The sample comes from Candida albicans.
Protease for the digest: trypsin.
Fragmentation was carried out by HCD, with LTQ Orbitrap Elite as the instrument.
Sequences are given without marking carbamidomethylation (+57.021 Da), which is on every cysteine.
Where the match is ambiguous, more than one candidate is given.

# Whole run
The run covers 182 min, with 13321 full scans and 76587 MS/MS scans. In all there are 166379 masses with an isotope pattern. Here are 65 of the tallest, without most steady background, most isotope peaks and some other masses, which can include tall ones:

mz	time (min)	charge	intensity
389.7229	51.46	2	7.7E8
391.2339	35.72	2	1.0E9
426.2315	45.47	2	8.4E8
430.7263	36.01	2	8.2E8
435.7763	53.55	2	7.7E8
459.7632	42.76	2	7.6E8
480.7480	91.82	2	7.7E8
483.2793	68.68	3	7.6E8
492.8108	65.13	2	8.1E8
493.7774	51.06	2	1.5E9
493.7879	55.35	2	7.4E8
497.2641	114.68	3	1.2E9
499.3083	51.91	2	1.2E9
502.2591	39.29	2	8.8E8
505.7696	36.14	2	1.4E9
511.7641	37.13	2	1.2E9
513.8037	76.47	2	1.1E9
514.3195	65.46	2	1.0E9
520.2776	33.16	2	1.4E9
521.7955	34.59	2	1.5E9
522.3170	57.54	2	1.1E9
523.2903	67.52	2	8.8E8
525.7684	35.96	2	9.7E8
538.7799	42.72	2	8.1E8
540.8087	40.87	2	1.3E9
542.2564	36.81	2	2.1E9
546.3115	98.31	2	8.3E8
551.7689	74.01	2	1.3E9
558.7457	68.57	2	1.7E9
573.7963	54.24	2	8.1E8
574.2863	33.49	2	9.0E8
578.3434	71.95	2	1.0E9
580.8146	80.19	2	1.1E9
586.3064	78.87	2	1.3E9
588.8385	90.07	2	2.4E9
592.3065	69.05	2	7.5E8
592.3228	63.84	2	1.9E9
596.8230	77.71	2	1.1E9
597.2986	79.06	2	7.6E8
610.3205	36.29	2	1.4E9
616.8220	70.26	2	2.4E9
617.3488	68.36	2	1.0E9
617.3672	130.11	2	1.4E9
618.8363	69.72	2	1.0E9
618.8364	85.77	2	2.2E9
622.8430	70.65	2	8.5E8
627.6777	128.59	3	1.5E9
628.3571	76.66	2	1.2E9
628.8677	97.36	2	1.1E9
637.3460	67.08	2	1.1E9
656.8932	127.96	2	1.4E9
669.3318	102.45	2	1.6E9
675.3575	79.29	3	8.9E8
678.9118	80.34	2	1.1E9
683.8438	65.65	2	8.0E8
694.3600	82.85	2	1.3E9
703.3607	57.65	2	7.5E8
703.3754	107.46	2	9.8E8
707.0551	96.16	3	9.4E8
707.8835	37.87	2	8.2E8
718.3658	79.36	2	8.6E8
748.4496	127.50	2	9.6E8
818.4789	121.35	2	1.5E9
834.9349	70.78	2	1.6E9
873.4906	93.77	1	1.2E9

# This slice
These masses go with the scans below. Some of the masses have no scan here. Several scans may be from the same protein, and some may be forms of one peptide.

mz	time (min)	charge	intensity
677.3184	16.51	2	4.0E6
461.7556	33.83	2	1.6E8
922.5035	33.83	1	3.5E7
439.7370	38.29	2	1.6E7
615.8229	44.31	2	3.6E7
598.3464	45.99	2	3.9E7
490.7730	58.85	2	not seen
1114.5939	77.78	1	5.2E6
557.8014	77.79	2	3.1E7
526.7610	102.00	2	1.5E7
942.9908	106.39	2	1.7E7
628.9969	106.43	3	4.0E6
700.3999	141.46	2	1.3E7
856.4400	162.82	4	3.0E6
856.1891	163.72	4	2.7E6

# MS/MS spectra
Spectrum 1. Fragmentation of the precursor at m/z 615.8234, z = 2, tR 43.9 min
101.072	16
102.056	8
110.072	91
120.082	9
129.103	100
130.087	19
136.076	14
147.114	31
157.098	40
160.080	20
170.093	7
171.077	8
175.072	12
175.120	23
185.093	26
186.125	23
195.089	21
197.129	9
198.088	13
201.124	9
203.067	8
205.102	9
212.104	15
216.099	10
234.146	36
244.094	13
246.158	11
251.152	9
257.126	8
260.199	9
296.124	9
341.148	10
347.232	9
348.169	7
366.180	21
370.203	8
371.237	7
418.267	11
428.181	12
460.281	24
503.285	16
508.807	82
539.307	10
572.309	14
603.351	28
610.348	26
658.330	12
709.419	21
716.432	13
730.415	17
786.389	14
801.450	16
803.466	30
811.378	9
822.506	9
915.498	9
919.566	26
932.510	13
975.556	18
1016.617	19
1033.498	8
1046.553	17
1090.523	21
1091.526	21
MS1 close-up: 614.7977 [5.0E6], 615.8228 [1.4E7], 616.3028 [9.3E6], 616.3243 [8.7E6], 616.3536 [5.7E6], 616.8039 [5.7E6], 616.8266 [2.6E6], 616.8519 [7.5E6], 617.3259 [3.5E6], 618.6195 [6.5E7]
Shortlist: {"SPNESIGQAISK": "very strong, 99%"}
Source protein: Mitochondrial thiamine pyrophosphate carrier 1 (CAALFM_C209590CA, Q59YD1)
Assigned peaks: y1-H2O at 129.103, a2 at 157.098, y2 at 234.146, y1 at 147.114, y8 at 803.466, y6 at 603.351, b2 at 185.093, y1-NH3 at 130.087, y10 at 1046.553, immonium Q at 101.072, y11++ at 572.309, y7 at 716.432, y9 at 932.510, b4 at 428.181, y4 at 418.267, internal-PNE at 341.148, y3 at 347.232, immonium E at 102.056, internal-GQA at 257.126

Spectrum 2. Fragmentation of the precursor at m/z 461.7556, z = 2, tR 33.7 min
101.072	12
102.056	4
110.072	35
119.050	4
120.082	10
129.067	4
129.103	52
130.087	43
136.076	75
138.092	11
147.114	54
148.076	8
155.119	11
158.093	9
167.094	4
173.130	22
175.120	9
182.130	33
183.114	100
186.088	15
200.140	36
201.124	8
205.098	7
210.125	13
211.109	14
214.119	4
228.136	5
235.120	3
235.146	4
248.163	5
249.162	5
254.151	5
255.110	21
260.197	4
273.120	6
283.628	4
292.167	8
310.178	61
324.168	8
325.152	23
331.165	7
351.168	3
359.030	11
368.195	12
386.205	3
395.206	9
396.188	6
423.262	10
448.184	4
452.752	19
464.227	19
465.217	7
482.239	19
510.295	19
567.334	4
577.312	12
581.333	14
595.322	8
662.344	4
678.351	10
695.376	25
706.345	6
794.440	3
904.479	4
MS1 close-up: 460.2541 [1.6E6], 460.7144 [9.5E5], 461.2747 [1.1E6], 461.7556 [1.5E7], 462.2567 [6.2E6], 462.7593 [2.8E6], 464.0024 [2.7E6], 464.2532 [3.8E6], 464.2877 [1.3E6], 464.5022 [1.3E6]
Shortlist: {"QVNASIYK": "very strong, 99%"}
Source protein: Mitochondrial thiamine pyrophosphate carrier 1 (CAALFM_C209590CA, Q59YD1)
Assigned peaks: internal-SI-H2O at 183.114, immonium Y at 136.076, y2 at 310.178, y1 at 147.114, y1-H2O at 129.103, y1-NH3 at 130.087, a2 at 200.140, y6 at 695.376, b3-NH3 at 325.152, internal-SI-CO at 173.130, internal-NAS-H2O at 255.110, prec-H2O++ at 452.752, b5-H2O at 482.239, y4 at 510.295, internal-NA at 186.088, b2-NH3 at 211.109, y5 at 581.333, b2-H2O at 210.125, a1 at 101.072, y3 at 423.262, y6-NH3 at 678.351, b4-H2O at 395.206, internal-NA-CO at 158.093, b6-H2O at 595.322, b3-H2O at 324.168, y2-H2O at 292.167, internal-SI at 201.124, internal-NAS at 273.120, b4-NH3 at 396.188, b2 at 228.136, internal-VN at 214.119, internal-NASI at 386.205, y7 at 794.440

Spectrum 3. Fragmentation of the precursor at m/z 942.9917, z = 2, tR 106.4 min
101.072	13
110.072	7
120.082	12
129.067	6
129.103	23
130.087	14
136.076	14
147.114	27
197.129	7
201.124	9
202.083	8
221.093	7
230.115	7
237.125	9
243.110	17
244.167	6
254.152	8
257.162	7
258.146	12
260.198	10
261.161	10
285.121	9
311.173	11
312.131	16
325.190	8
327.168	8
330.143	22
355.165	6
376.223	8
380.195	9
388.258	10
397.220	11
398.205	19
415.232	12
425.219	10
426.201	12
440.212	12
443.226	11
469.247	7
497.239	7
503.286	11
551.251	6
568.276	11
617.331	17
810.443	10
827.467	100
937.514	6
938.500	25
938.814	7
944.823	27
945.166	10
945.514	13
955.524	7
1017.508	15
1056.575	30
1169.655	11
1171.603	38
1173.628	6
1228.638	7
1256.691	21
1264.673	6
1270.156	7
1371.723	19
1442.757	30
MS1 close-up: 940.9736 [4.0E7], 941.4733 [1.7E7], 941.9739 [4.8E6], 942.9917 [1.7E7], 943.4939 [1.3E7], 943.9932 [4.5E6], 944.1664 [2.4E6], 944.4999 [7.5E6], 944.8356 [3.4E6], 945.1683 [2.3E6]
Shortlist: {"AGNSLADSLTQPLNDQLK": "very strong, 99%"}
Source protein: Mitochondrial thiamine pyrophosphate carrier 1 (CAALFM_C209590CA, Q59YD1)
Assigned peaks: y7 at 827.467, y13 at 1442.757, y9 at 1056.575, y1 at 147.114, y8-NH3 at 938.500, y1-H2O at 129.103, b4 at 330.143, y11 at 1256.691, y12 at 1371.723, b3 at 243.110, y5 at 617.331, b4-H2O at 312.131, y1-NH3 at 130.087, a2 at 101.072, b5-NH3 at 426.201, a5 at 415.232, y4 at 503.286, internal-PLNDQ at 568.276, y10 at 1169.655, b5 at 443.226, b5-H2O at 425.219, y7-NH3 at 810.443, y3 at 388.258, y2 at 260.198, internal-SL at 201.124, internal-NS at 202.083, internal-PLN at 325.190, internal-TQP at 327.168, b6-NH3 at 497.239, y8 at 955.524, internal-TQ at 230.115, b2 at 129.067, y8-H2O at 937.514

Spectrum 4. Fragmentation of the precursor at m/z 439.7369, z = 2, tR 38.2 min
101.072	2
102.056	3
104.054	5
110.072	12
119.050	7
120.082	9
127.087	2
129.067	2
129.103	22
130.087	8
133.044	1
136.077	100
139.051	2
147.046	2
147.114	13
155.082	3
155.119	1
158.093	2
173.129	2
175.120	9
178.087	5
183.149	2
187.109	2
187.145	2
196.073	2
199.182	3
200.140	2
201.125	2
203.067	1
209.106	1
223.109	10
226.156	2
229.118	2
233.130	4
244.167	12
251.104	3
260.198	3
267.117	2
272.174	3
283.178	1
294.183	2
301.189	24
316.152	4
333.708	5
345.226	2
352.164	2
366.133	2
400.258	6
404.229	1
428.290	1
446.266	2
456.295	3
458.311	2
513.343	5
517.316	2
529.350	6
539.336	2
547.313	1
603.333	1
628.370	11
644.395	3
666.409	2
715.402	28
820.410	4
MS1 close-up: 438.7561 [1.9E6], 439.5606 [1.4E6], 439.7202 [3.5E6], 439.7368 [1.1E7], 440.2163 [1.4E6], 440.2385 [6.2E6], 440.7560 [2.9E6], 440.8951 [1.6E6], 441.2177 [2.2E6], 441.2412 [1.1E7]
Shortlist: {"YSDLVGPK": "very strong, 99%"}
Source protein: Mitochondrial thiamine pyrophosphate carrier 1 (CAALFM_C209590CA, Q59YD1)
Assigned peaks: immonium Y at 136.077, y7 at 715.402, y3 at 301.189, y1-H2O at 129.103, y1 at 147.114, y2 at 244.167, y6 at 628.370, a2 at 223.109, y1-NH3 at 130.087, y4 at 400.258, y5 at 513.343, internal-SDL at 316.152, internal-GP at 155.082, b2 at 251.104, internal-DL-CO at 201.125, internal-GP-CO at 127.087, y2-H2O at 226.156, b3 at 366.133, internal-DL at 229.118, y3-H2O at 283.178, internal-SD at 203.067

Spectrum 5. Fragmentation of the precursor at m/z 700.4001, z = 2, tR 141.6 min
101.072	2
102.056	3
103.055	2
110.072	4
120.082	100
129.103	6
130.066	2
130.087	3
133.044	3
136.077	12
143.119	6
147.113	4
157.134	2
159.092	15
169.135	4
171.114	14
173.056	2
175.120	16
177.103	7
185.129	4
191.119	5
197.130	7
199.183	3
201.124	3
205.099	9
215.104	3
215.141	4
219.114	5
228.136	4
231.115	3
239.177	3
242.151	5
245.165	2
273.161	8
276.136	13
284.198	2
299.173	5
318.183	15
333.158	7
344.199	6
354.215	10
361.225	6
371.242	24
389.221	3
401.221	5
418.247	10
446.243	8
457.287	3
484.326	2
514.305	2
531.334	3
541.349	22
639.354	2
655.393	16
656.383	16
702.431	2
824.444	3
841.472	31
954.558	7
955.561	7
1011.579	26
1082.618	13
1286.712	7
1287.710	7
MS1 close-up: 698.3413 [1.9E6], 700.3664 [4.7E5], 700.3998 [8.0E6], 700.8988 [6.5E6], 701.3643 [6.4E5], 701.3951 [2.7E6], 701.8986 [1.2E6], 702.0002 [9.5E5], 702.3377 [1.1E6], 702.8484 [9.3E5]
Shortlist: {"IGFAGLWNGLPVR": "very strong, 99%"}
Source protein: Mitochondrial thiamine pyrophosphate carrier 1 (CAALFM_C209590CA, Q59YD1)
Assigned peaks: immonium F at 120.082, y7 at 841.472, y9 at 1011.579, y3 at 371.242, y5 at 541.349, y6 at 655.393, y1 at 175.120, b3 at 318.183, immonium W at 159.092, b2 at 171.114, y10 at 1082.618, internal-GFA at 276.136, y3-NH3 at 354.215, a5 at 418.247, internal-GF at 205.099, b5 at 446.243, y12 iso1 at 1287.710, y12 at 1286.712, internal-GFAG at 333.158, internal-PV at 197.130, internal-GF-CO at 177.103, y8 iso1 at 955.561, y8 at 954.558, a2 at 143.119, a4 at 361.225, internal-FA at 219.114, internal-FA-CO at 191.119, internal-AGL at 242.151, internal-PV-CO at 169.135, y7-NH3 at 824.444, b4 at 389.221, y4 at 484.326

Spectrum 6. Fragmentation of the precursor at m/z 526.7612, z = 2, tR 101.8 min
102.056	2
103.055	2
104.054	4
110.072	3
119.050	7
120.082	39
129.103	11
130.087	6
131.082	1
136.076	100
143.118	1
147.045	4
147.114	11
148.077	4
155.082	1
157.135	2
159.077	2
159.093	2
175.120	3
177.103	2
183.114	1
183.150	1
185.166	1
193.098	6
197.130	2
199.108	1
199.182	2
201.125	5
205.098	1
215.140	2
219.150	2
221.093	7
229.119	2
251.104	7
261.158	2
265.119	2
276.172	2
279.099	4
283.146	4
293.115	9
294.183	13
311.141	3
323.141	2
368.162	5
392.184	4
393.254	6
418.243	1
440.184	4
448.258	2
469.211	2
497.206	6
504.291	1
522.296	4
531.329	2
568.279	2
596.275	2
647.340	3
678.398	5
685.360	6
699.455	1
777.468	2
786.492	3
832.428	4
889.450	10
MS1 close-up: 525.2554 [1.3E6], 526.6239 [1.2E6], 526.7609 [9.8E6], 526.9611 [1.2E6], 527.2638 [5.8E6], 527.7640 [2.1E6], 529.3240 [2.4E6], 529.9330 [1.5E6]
Shortlist: {"YGFYEVFK": "very strong, 99%"}
Source protein: Mitochondrial thiamine pyrophosphate carrier 1 (CAALFM_C209590CA, Q59YD1)
Assigned peaks: immonium Y at 136.076, immonium F at 120.082, y2 at 294.183, y1-H2O at 129.103, y1 at 147.114, y7 at 889.450, internal-YE at 293.115, b2 at 221.093, y3 at 393.254, y5 at 685.360, y1-NH3 at 130.087, a2 at 193.098, internal-GFYE at 497.206, b3 at 368.162, internal-EV-CO at 201.125, internal-FYE at 440.184, y4 at 522.296, internal-FY-CO at 283.146, y6 at 832.428, internal-YEV at 392.184, internal-FY at 311.141, internal-GF-CO at 177.103, internal-EV at 229.119, immonium E at 102.056, internal-YE-CO at 265.119, y2-H2O at 276.172, internal-GF at 205.098

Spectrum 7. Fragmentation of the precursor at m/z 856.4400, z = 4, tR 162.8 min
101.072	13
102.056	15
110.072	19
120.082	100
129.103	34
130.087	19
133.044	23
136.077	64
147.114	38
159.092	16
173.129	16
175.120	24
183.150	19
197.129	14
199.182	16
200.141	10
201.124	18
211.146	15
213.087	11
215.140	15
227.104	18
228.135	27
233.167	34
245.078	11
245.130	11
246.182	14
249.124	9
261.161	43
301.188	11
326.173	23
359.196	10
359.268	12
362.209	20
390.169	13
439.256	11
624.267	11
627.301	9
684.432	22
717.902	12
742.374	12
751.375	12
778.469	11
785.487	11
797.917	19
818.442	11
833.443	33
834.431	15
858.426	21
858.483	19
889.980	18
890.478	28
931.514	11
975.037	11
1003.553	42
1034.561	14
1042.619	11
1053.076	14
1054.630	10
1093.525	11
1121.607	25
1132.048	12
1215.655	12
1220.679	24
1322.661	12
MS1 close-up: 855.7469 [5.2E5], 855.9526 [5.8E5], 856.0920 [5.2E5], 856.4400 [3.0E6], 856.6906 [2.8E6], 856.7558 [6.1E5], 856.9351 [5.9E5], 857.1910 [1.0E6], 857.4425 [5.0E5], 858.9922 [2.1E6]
Shortlist: {"LFTPEYYAACTVGGIIACGPTHSAVTPLDLVK picked at isotope +1": "very strong, 99%"}
Source protein: Mitochondrial thiamine pyrophosphate carrier 1 (CAALFM_C209590CA, Q59YD1)
Assigned peaks: immonium F at 120.082, immonium Y at 136.077, b2 at 261.161, y20++ at 1003.553, y1 at 147.114, y1-H2O at 129.103, a2 at 233.167, y16++ at 833.443, y17++ iso1 at 890.478, internal-GGI at 228.135, immonium C(cam) at 133.044, internal-PLD at 326.173, y6 at 684.432, b3 at 362.209, immonium H at 110.072, y15++ at 797.917, y1-NH3 at 130.087, internal-PL-CO at 183.150, y17++ at 889.980, internal-TV at 201.124, internal-PE at 227.104, internal-TV-CO at 173.129, immonium E at 102.056, internal-PL at 211.146, y2 at 246.182, y21++ at 1053.076, internal-PEY at 390.169, y3 at 359.268, b6 at 751.375, y14++ at 717.902, y7 at 785.487, internal-PLDL at 439.256, internal-PEYYA at 624.267, y19++ at 975.037, y10 at 1042.619, internal-SAVT at 359.196, internal-FT at 249.124

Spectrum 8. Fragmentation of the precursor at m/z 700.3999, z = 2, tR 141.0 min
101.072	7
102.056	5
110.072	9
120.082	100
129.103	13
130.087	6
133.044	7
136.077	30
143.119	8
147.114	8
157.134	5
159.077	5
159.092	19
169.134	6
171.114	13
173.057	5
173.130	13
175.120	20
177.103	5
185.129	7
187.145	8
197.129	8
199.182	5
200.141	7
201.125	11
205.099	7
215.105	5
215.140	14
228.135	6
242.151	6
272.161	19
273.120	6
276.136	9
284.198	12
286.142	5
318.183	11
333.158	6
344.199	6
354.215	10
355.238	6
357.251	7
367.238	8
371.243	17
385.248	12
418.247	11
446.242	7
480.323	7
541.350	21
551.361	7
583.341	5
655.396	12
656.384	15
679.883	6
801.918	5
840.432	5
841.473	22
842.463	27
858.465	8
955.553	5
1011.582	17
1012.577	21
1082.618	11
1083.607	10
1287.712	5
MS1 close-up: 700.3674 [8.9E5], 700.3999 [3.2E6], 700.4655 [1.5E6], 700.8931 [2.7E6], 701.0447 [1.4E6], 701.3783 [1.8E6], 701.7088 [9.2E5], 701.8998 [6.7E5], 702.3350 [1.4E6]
Same precursor as scan 5. Shared peaks include that scan's b5, y1, y3, y5, y6, y7, y9 and y10.
Shortlist: {"IGFAGLWNGLPVR": "very strong, 99%"}
Source protein: Mitochondrial thiamine pyrophosphate carrier 1 (CAALFM_C209590CA, Q59YD1)
Assigned peaks: immonium F at 120.082, y7 at 841.473, y9 iso1 at 1012.577, y5 at 541.350, y1 at 175.120, immonium W at 159.092, y9 at 1011.582, y3 at 371.243, b2 at 171.114, y6 at 655.396, y10 at 1082.618, b3 at 318.183, a5 at 418.247, y3-NH3 at 354.215, internal-GFA at 276.136, a2 at 143.119, internal-GLPV at 367.238, b5 at 446.242, internal-GFAG at 333.158, internal-AGL at 242.151

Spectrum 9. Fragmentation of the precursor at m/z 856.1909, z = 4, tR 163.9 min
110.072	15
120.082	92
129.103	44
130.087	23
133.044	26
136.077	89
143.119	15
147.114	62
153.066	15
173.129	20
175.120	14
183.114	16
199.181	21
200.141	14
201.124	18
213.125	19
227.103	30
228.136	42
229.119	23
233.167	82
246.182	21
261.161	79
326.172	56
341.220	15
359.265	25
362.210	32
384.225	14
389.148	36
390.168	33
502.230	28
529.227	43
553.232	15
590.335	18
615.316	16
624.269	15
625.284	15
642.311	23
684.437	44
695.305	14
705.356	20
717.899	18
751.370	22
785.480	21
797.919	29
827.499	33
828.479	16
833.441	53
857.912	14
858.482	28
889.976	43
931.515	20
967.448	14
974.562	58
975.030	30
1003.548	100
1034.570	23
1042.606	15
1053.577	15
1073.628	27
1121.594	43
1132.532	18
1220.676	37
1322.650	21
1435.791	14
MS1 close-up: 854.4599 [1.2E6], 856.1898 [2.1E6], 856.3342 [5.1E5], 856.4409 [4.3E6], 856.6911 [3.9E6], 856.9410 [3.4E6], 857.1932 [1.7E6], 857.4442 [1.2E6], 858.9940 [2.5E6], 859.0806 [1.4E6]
Shortlist: {"LFTPEYYAACTVGGIIACGPTHSAVTPLDLVK": "very strong, 99%"}
Source protein: Mitochondrial thiamine pyrophosphate carrier 1 (CAALFM_C209590CA, Q59YD1)
Assigned peaks: y20++ at 1003.548, immonium F at 120.082, immonium Y at 136.077, a2 at 233.167, b2 at 261.161, y1 at 147.114, internal-PLD at 326.172, y16++ at 833.441, y6 at 684.437, y1-H2O at 129.103, y17++ at 889.976, internal-GGI at 228.136, internal-PEY at 390.168, b3 at 362.210, internal-PE at 227.103, y19++ at 975.030, y15++ at 797.919, immonium C(cam) at 133.044, y3 at 359.265, y1-NH3 at 130.087, internal-LD at 229.119, b6 at 751.370, y2 at 246.182, y7 at 785.480, internal-TV-CO at 173.129, y14++ at 717.899, internal-TV at 201.124, y11++ at 590.335, internal-TV-H2O at 183.114, internal-PEYYA at 624.269, internal-GGII at 341.220, y10 at 1042.606, internal-PEYY at 553.232, immonium H at 110.072, internal-PEYYAA at 695.305, b8-H2O at 967.448

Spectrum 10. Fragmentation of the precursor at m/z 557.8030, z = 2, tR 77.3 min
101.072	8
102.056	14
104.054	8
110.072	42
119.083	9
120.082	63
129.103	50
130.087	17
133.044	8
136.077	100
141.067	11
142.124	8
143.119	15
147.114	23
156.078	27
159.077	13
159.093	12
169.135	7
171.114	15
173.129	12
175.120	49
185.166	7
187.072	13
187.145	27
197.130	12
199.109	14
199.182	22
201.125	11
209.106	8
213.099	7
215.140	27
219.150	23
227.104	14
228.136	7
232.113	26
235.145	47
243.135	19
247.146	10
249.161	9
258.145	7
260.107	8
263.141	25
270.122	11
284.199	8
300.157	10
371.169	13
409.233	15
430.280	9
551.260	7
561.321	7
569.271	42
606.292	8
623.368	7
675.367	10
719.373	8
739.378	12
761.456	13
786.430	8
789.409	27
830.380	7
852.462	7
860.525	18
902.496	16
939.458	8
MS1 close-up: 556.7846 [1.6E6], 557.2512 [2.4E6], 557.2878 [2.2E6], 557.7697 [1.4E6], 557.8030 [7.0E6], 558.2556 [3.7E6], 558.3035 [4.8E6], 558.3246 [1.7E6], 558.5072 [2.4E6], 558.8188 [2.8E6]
Shortlist: {"VYIGLPTTGGH": "very strong, 99%"}
Source protein: Mitochondrial thiamine pyrophosphate carrier 1 (CAALFM_C209590CA, Q59YD1)
Assigned peaks: immonium Y at 136.077, a2 at 235.145, immonium H at 110.072, y6 at 569.271, y1 at 156.078, b2 at 263.141, b9 at 902.496, y4 at 371.169, y8 at 739.378, y3 at 270.122, internal-PTT at 300.157, y9 at 852.462, y6-H2O at 551.260, y2 at 213.099
Looks chimeric with: IGLSFSGGGYR (2+, m/z 557.29): b2 at 171.114, y1 at 175.120, b3 at 284.199, b8 at 719.373, y8 at 830.380, b10 at 939.458

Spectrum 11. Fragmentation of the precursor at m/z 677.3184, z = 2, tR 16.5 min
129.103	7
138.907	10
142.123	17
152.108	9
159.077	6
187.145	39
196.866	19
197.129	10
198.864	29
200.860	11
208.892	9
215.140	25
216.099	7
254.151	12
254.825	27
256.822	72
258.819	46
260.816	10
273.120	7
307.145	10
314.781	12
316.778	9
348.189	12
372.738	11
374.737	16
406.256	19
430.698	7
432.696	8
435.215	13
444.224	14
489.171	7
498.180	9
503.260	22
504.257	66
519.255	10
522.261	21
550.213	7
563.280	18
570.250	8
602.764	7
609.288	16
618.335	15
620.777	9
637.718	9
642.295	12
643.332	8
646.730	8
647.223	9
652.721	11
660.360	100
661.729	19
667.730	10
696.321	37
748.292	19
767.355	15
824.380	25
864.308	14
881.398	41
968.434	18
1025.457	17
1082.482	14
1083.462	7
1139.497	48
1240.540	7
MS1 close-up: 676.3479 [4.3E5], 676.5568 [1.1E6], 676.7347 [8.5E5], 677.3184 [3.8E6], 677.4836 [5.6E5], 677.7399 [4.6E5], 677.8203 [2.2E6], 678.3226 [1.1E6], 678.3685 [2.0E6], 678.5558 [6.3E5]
Shortlist: {"LTGGGSGGASSSSGGSK": "very strong, 99%"}
Source protein: Mitochondrial thiamine pyrophosphate carrier 1 (CAALFM_C209590CA, Q59YD1)
Assigned peaks: y15 at 1139.497, y11 at 881.398, a2 at 187.145, y8 at 696.321, b2 at 215.140, y10 at 824.380, y6 at 522.261, y12 at 968.434, y13 at 1025.457, y7 at 609.288, y9 at 767.355, y14 at 1082.482, y5 at 435.215, y4 at 348.189, b3-H2O at 254.151, b2-H2O at 197.129, y16++ at 620.777, y15++ at 570.250, y11-NH3++ at 432.696, internal-TGGG at 273.120, y16 at 1240.540, internal-TGG at 216.099, y1-H2O at 129.103

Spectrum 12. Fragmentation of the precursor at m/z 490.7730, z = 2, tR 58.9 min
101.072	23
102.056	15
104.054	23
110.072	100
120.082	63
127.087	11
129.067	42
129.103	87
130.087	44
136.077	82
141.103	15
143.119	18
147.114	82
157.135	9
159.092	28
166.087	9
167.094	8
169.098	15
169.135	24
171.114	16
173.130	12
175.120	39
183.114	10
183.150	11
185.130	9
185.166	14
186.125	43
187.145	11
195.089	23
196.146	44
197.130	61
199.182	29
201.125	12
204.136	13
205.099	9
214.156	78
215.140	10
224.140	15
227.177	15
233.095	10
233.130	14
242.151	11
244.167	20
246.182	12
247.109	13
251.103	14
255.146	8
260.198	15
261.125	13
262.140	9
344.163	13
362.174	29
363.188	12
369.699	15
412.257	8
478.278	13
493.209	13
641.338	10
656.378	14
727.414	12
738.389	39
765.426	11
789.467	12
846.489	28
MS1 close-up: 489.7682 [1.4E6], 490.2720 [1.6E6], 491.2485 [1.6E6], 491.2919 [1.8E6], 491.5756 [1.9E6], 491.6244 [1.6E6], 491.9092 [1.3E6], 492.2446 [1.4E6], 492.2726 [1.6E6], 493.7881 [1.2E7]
Shortlist: {"QIPYTMVK picked at isotope +1": "very strong, 99%"}
Source protein: Mitochondrial thiamine pyrophosphate carrier 1 (CAALFM_C209590CA, Q59YD1)
Assigned peaks: y1-H2O at 129.103, immonium Y at 136.077, y1 at 147.114, a2 at 214.156, y1-NH3 at 130.087, y6 at 738.389, internal-PYT at 362.174, a1 at 101.072, immonium M at 104.054, y6++ at 369.699, b2-H2O at 224.140, internal-PYT-H2O at 344.163, y2 at 246.182, b2 at 242.151, y5 at 641.338

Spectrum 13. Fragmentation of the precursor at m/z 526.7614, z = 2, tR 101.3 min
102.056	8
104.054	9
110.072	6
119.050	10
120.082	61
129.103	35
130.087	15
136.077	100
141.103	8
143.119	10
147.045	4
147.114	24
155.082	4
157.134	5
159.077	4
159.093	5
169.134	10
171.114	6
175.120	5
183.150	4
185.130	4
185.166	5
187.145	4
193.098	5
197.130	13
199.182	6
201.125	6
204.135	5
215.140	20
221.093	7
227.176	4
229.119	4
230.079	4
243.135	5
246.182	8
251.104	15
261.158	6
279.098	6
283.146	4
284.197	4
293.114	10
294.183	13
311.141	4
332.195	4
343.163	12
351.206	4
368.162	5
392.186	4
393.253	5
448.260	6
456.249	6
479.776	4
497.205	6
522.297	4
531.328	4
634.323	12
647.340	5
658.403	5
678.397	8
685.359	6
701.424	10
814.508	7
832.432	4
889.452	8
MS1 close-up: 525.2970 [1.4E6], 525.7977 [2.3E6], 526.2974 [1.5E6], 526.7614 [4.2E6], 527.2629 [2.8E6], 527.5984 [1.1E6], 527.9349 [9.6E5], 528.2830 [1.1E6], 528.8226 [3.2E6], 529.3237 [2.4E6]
Same precursor as scan 6. Shared peaks include that scan's b3, y1, y2, y3, y4, y5, y6 and y7.
Shortlist: {"YGFYEVFK": "very strong, 99%"}
Source protein: Mitochondrial thiamine pyrophosphate carrier 1 (CAALFM_C209590CA, Q59YD1)
Assigned peaks: immonium Y at 136.077, immonium F at 120.082, y1-H2O at 129.103, y1 at 147.114, y1-NH3 at 130.087, y2 at 294.183, internal-YE at 293.114, y7 at 889.452, immonium E at 102.056, b2 at 221.093, internal-EV-CO at 201.125, internal-GFYE at 497.205, y5 at 685.359, b3 at 368.162, a2 at 193.098, y3 at 393.253, internal-FY-CO at 283.146, internal-EV at 229.119, internal-FY at 311.141, y4 at 522.297, y6 at 832.432, internal-YEV at 392.186

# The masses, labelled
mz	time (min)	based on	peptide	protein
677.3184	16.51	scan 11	LTGGGSGGASSSSGGSK	Mitochondrial thiamine pyrophosphate carrier 1 (Q59YD1)
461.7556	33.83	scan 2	QVNASIYK	Mitochondrial thiamine pyrophosphate carrier 1 (Q59YD1)
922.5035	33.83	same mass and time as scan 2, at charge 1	QVNASIYK	Mitochondrial thiamine pyrophosphate carrier 1 (Q59YD1)
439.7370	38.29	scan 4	YSDLVGPK	Mitochondrial thiamine pyrophosphate carrier 1 (Q59YD1)
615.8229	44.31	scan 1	SPNESIGQAISK	Mitochondrial thiamine pyrophosphate carrier 1 (Q59YD1)
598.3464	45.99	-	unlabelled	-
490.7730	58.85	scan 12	QIPYTMVK picked at isotope +1	Mitochondrial thiamine pyrophosphate carrier 1 (Q59YD1)
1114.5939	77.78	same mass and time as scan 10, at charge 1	VYIGLPTTGGH	Mitochondrial thiamine pyrophosphate carrier 1 (Q59YD1)
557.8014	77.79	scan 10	VYIGLPTTGGH	Mitochondrial thiamine pyrophosphate carrier 1 (Q59YD1)
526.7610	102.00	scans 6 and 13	YGFYEVFK	Mitochondrial thiamine pyrophosphate carrier 1 (Q59YD1)
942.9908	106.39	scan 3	AGNSLADSLTQPLNDQLK	Mitochondrial thiamine pyrophosphate carrier 1 (Q59YD1)
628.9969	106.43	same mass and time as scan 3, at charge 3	AGNSLADSLTQPLNDQLK	Mitochondrial thiamine pyrophosphate carrier 1 (Q59YD1)
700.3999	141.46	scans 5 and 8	IGFAGLWNGLPVR	Mitochondrial thiamine pyrophosphate carrier 1 (Q59YD1)
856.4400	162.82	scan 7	LFTPEYYAACTVGGIIACGPTHSAVTPLDLVK picked at isotope +1	Mitochondrial thiamine pyrophosphate carrier 1 (Q59YD1)
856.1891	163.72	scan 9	LFTPEYYAACTVGGIIACGPTHSAVTPLDLVK	Mitochondrial thiamine pyrophosphate carrier 1 (Q59YD1)

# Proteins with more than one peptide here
- Scans 1, 2, 3, 4, 5, 6, 7, 8, 9, 10, 11, 12 and 13: 10 peptides of Mitochondrial thiamine pyrophosphate carrier 1 (CAALFM_C209590CA, Q59YD1). These scans cover residues 2-19, 25-41, 44-75, 79-86, 122-129, 132-139, 212-219, 280-291, 296-308 and 328-338 of its 338 residues.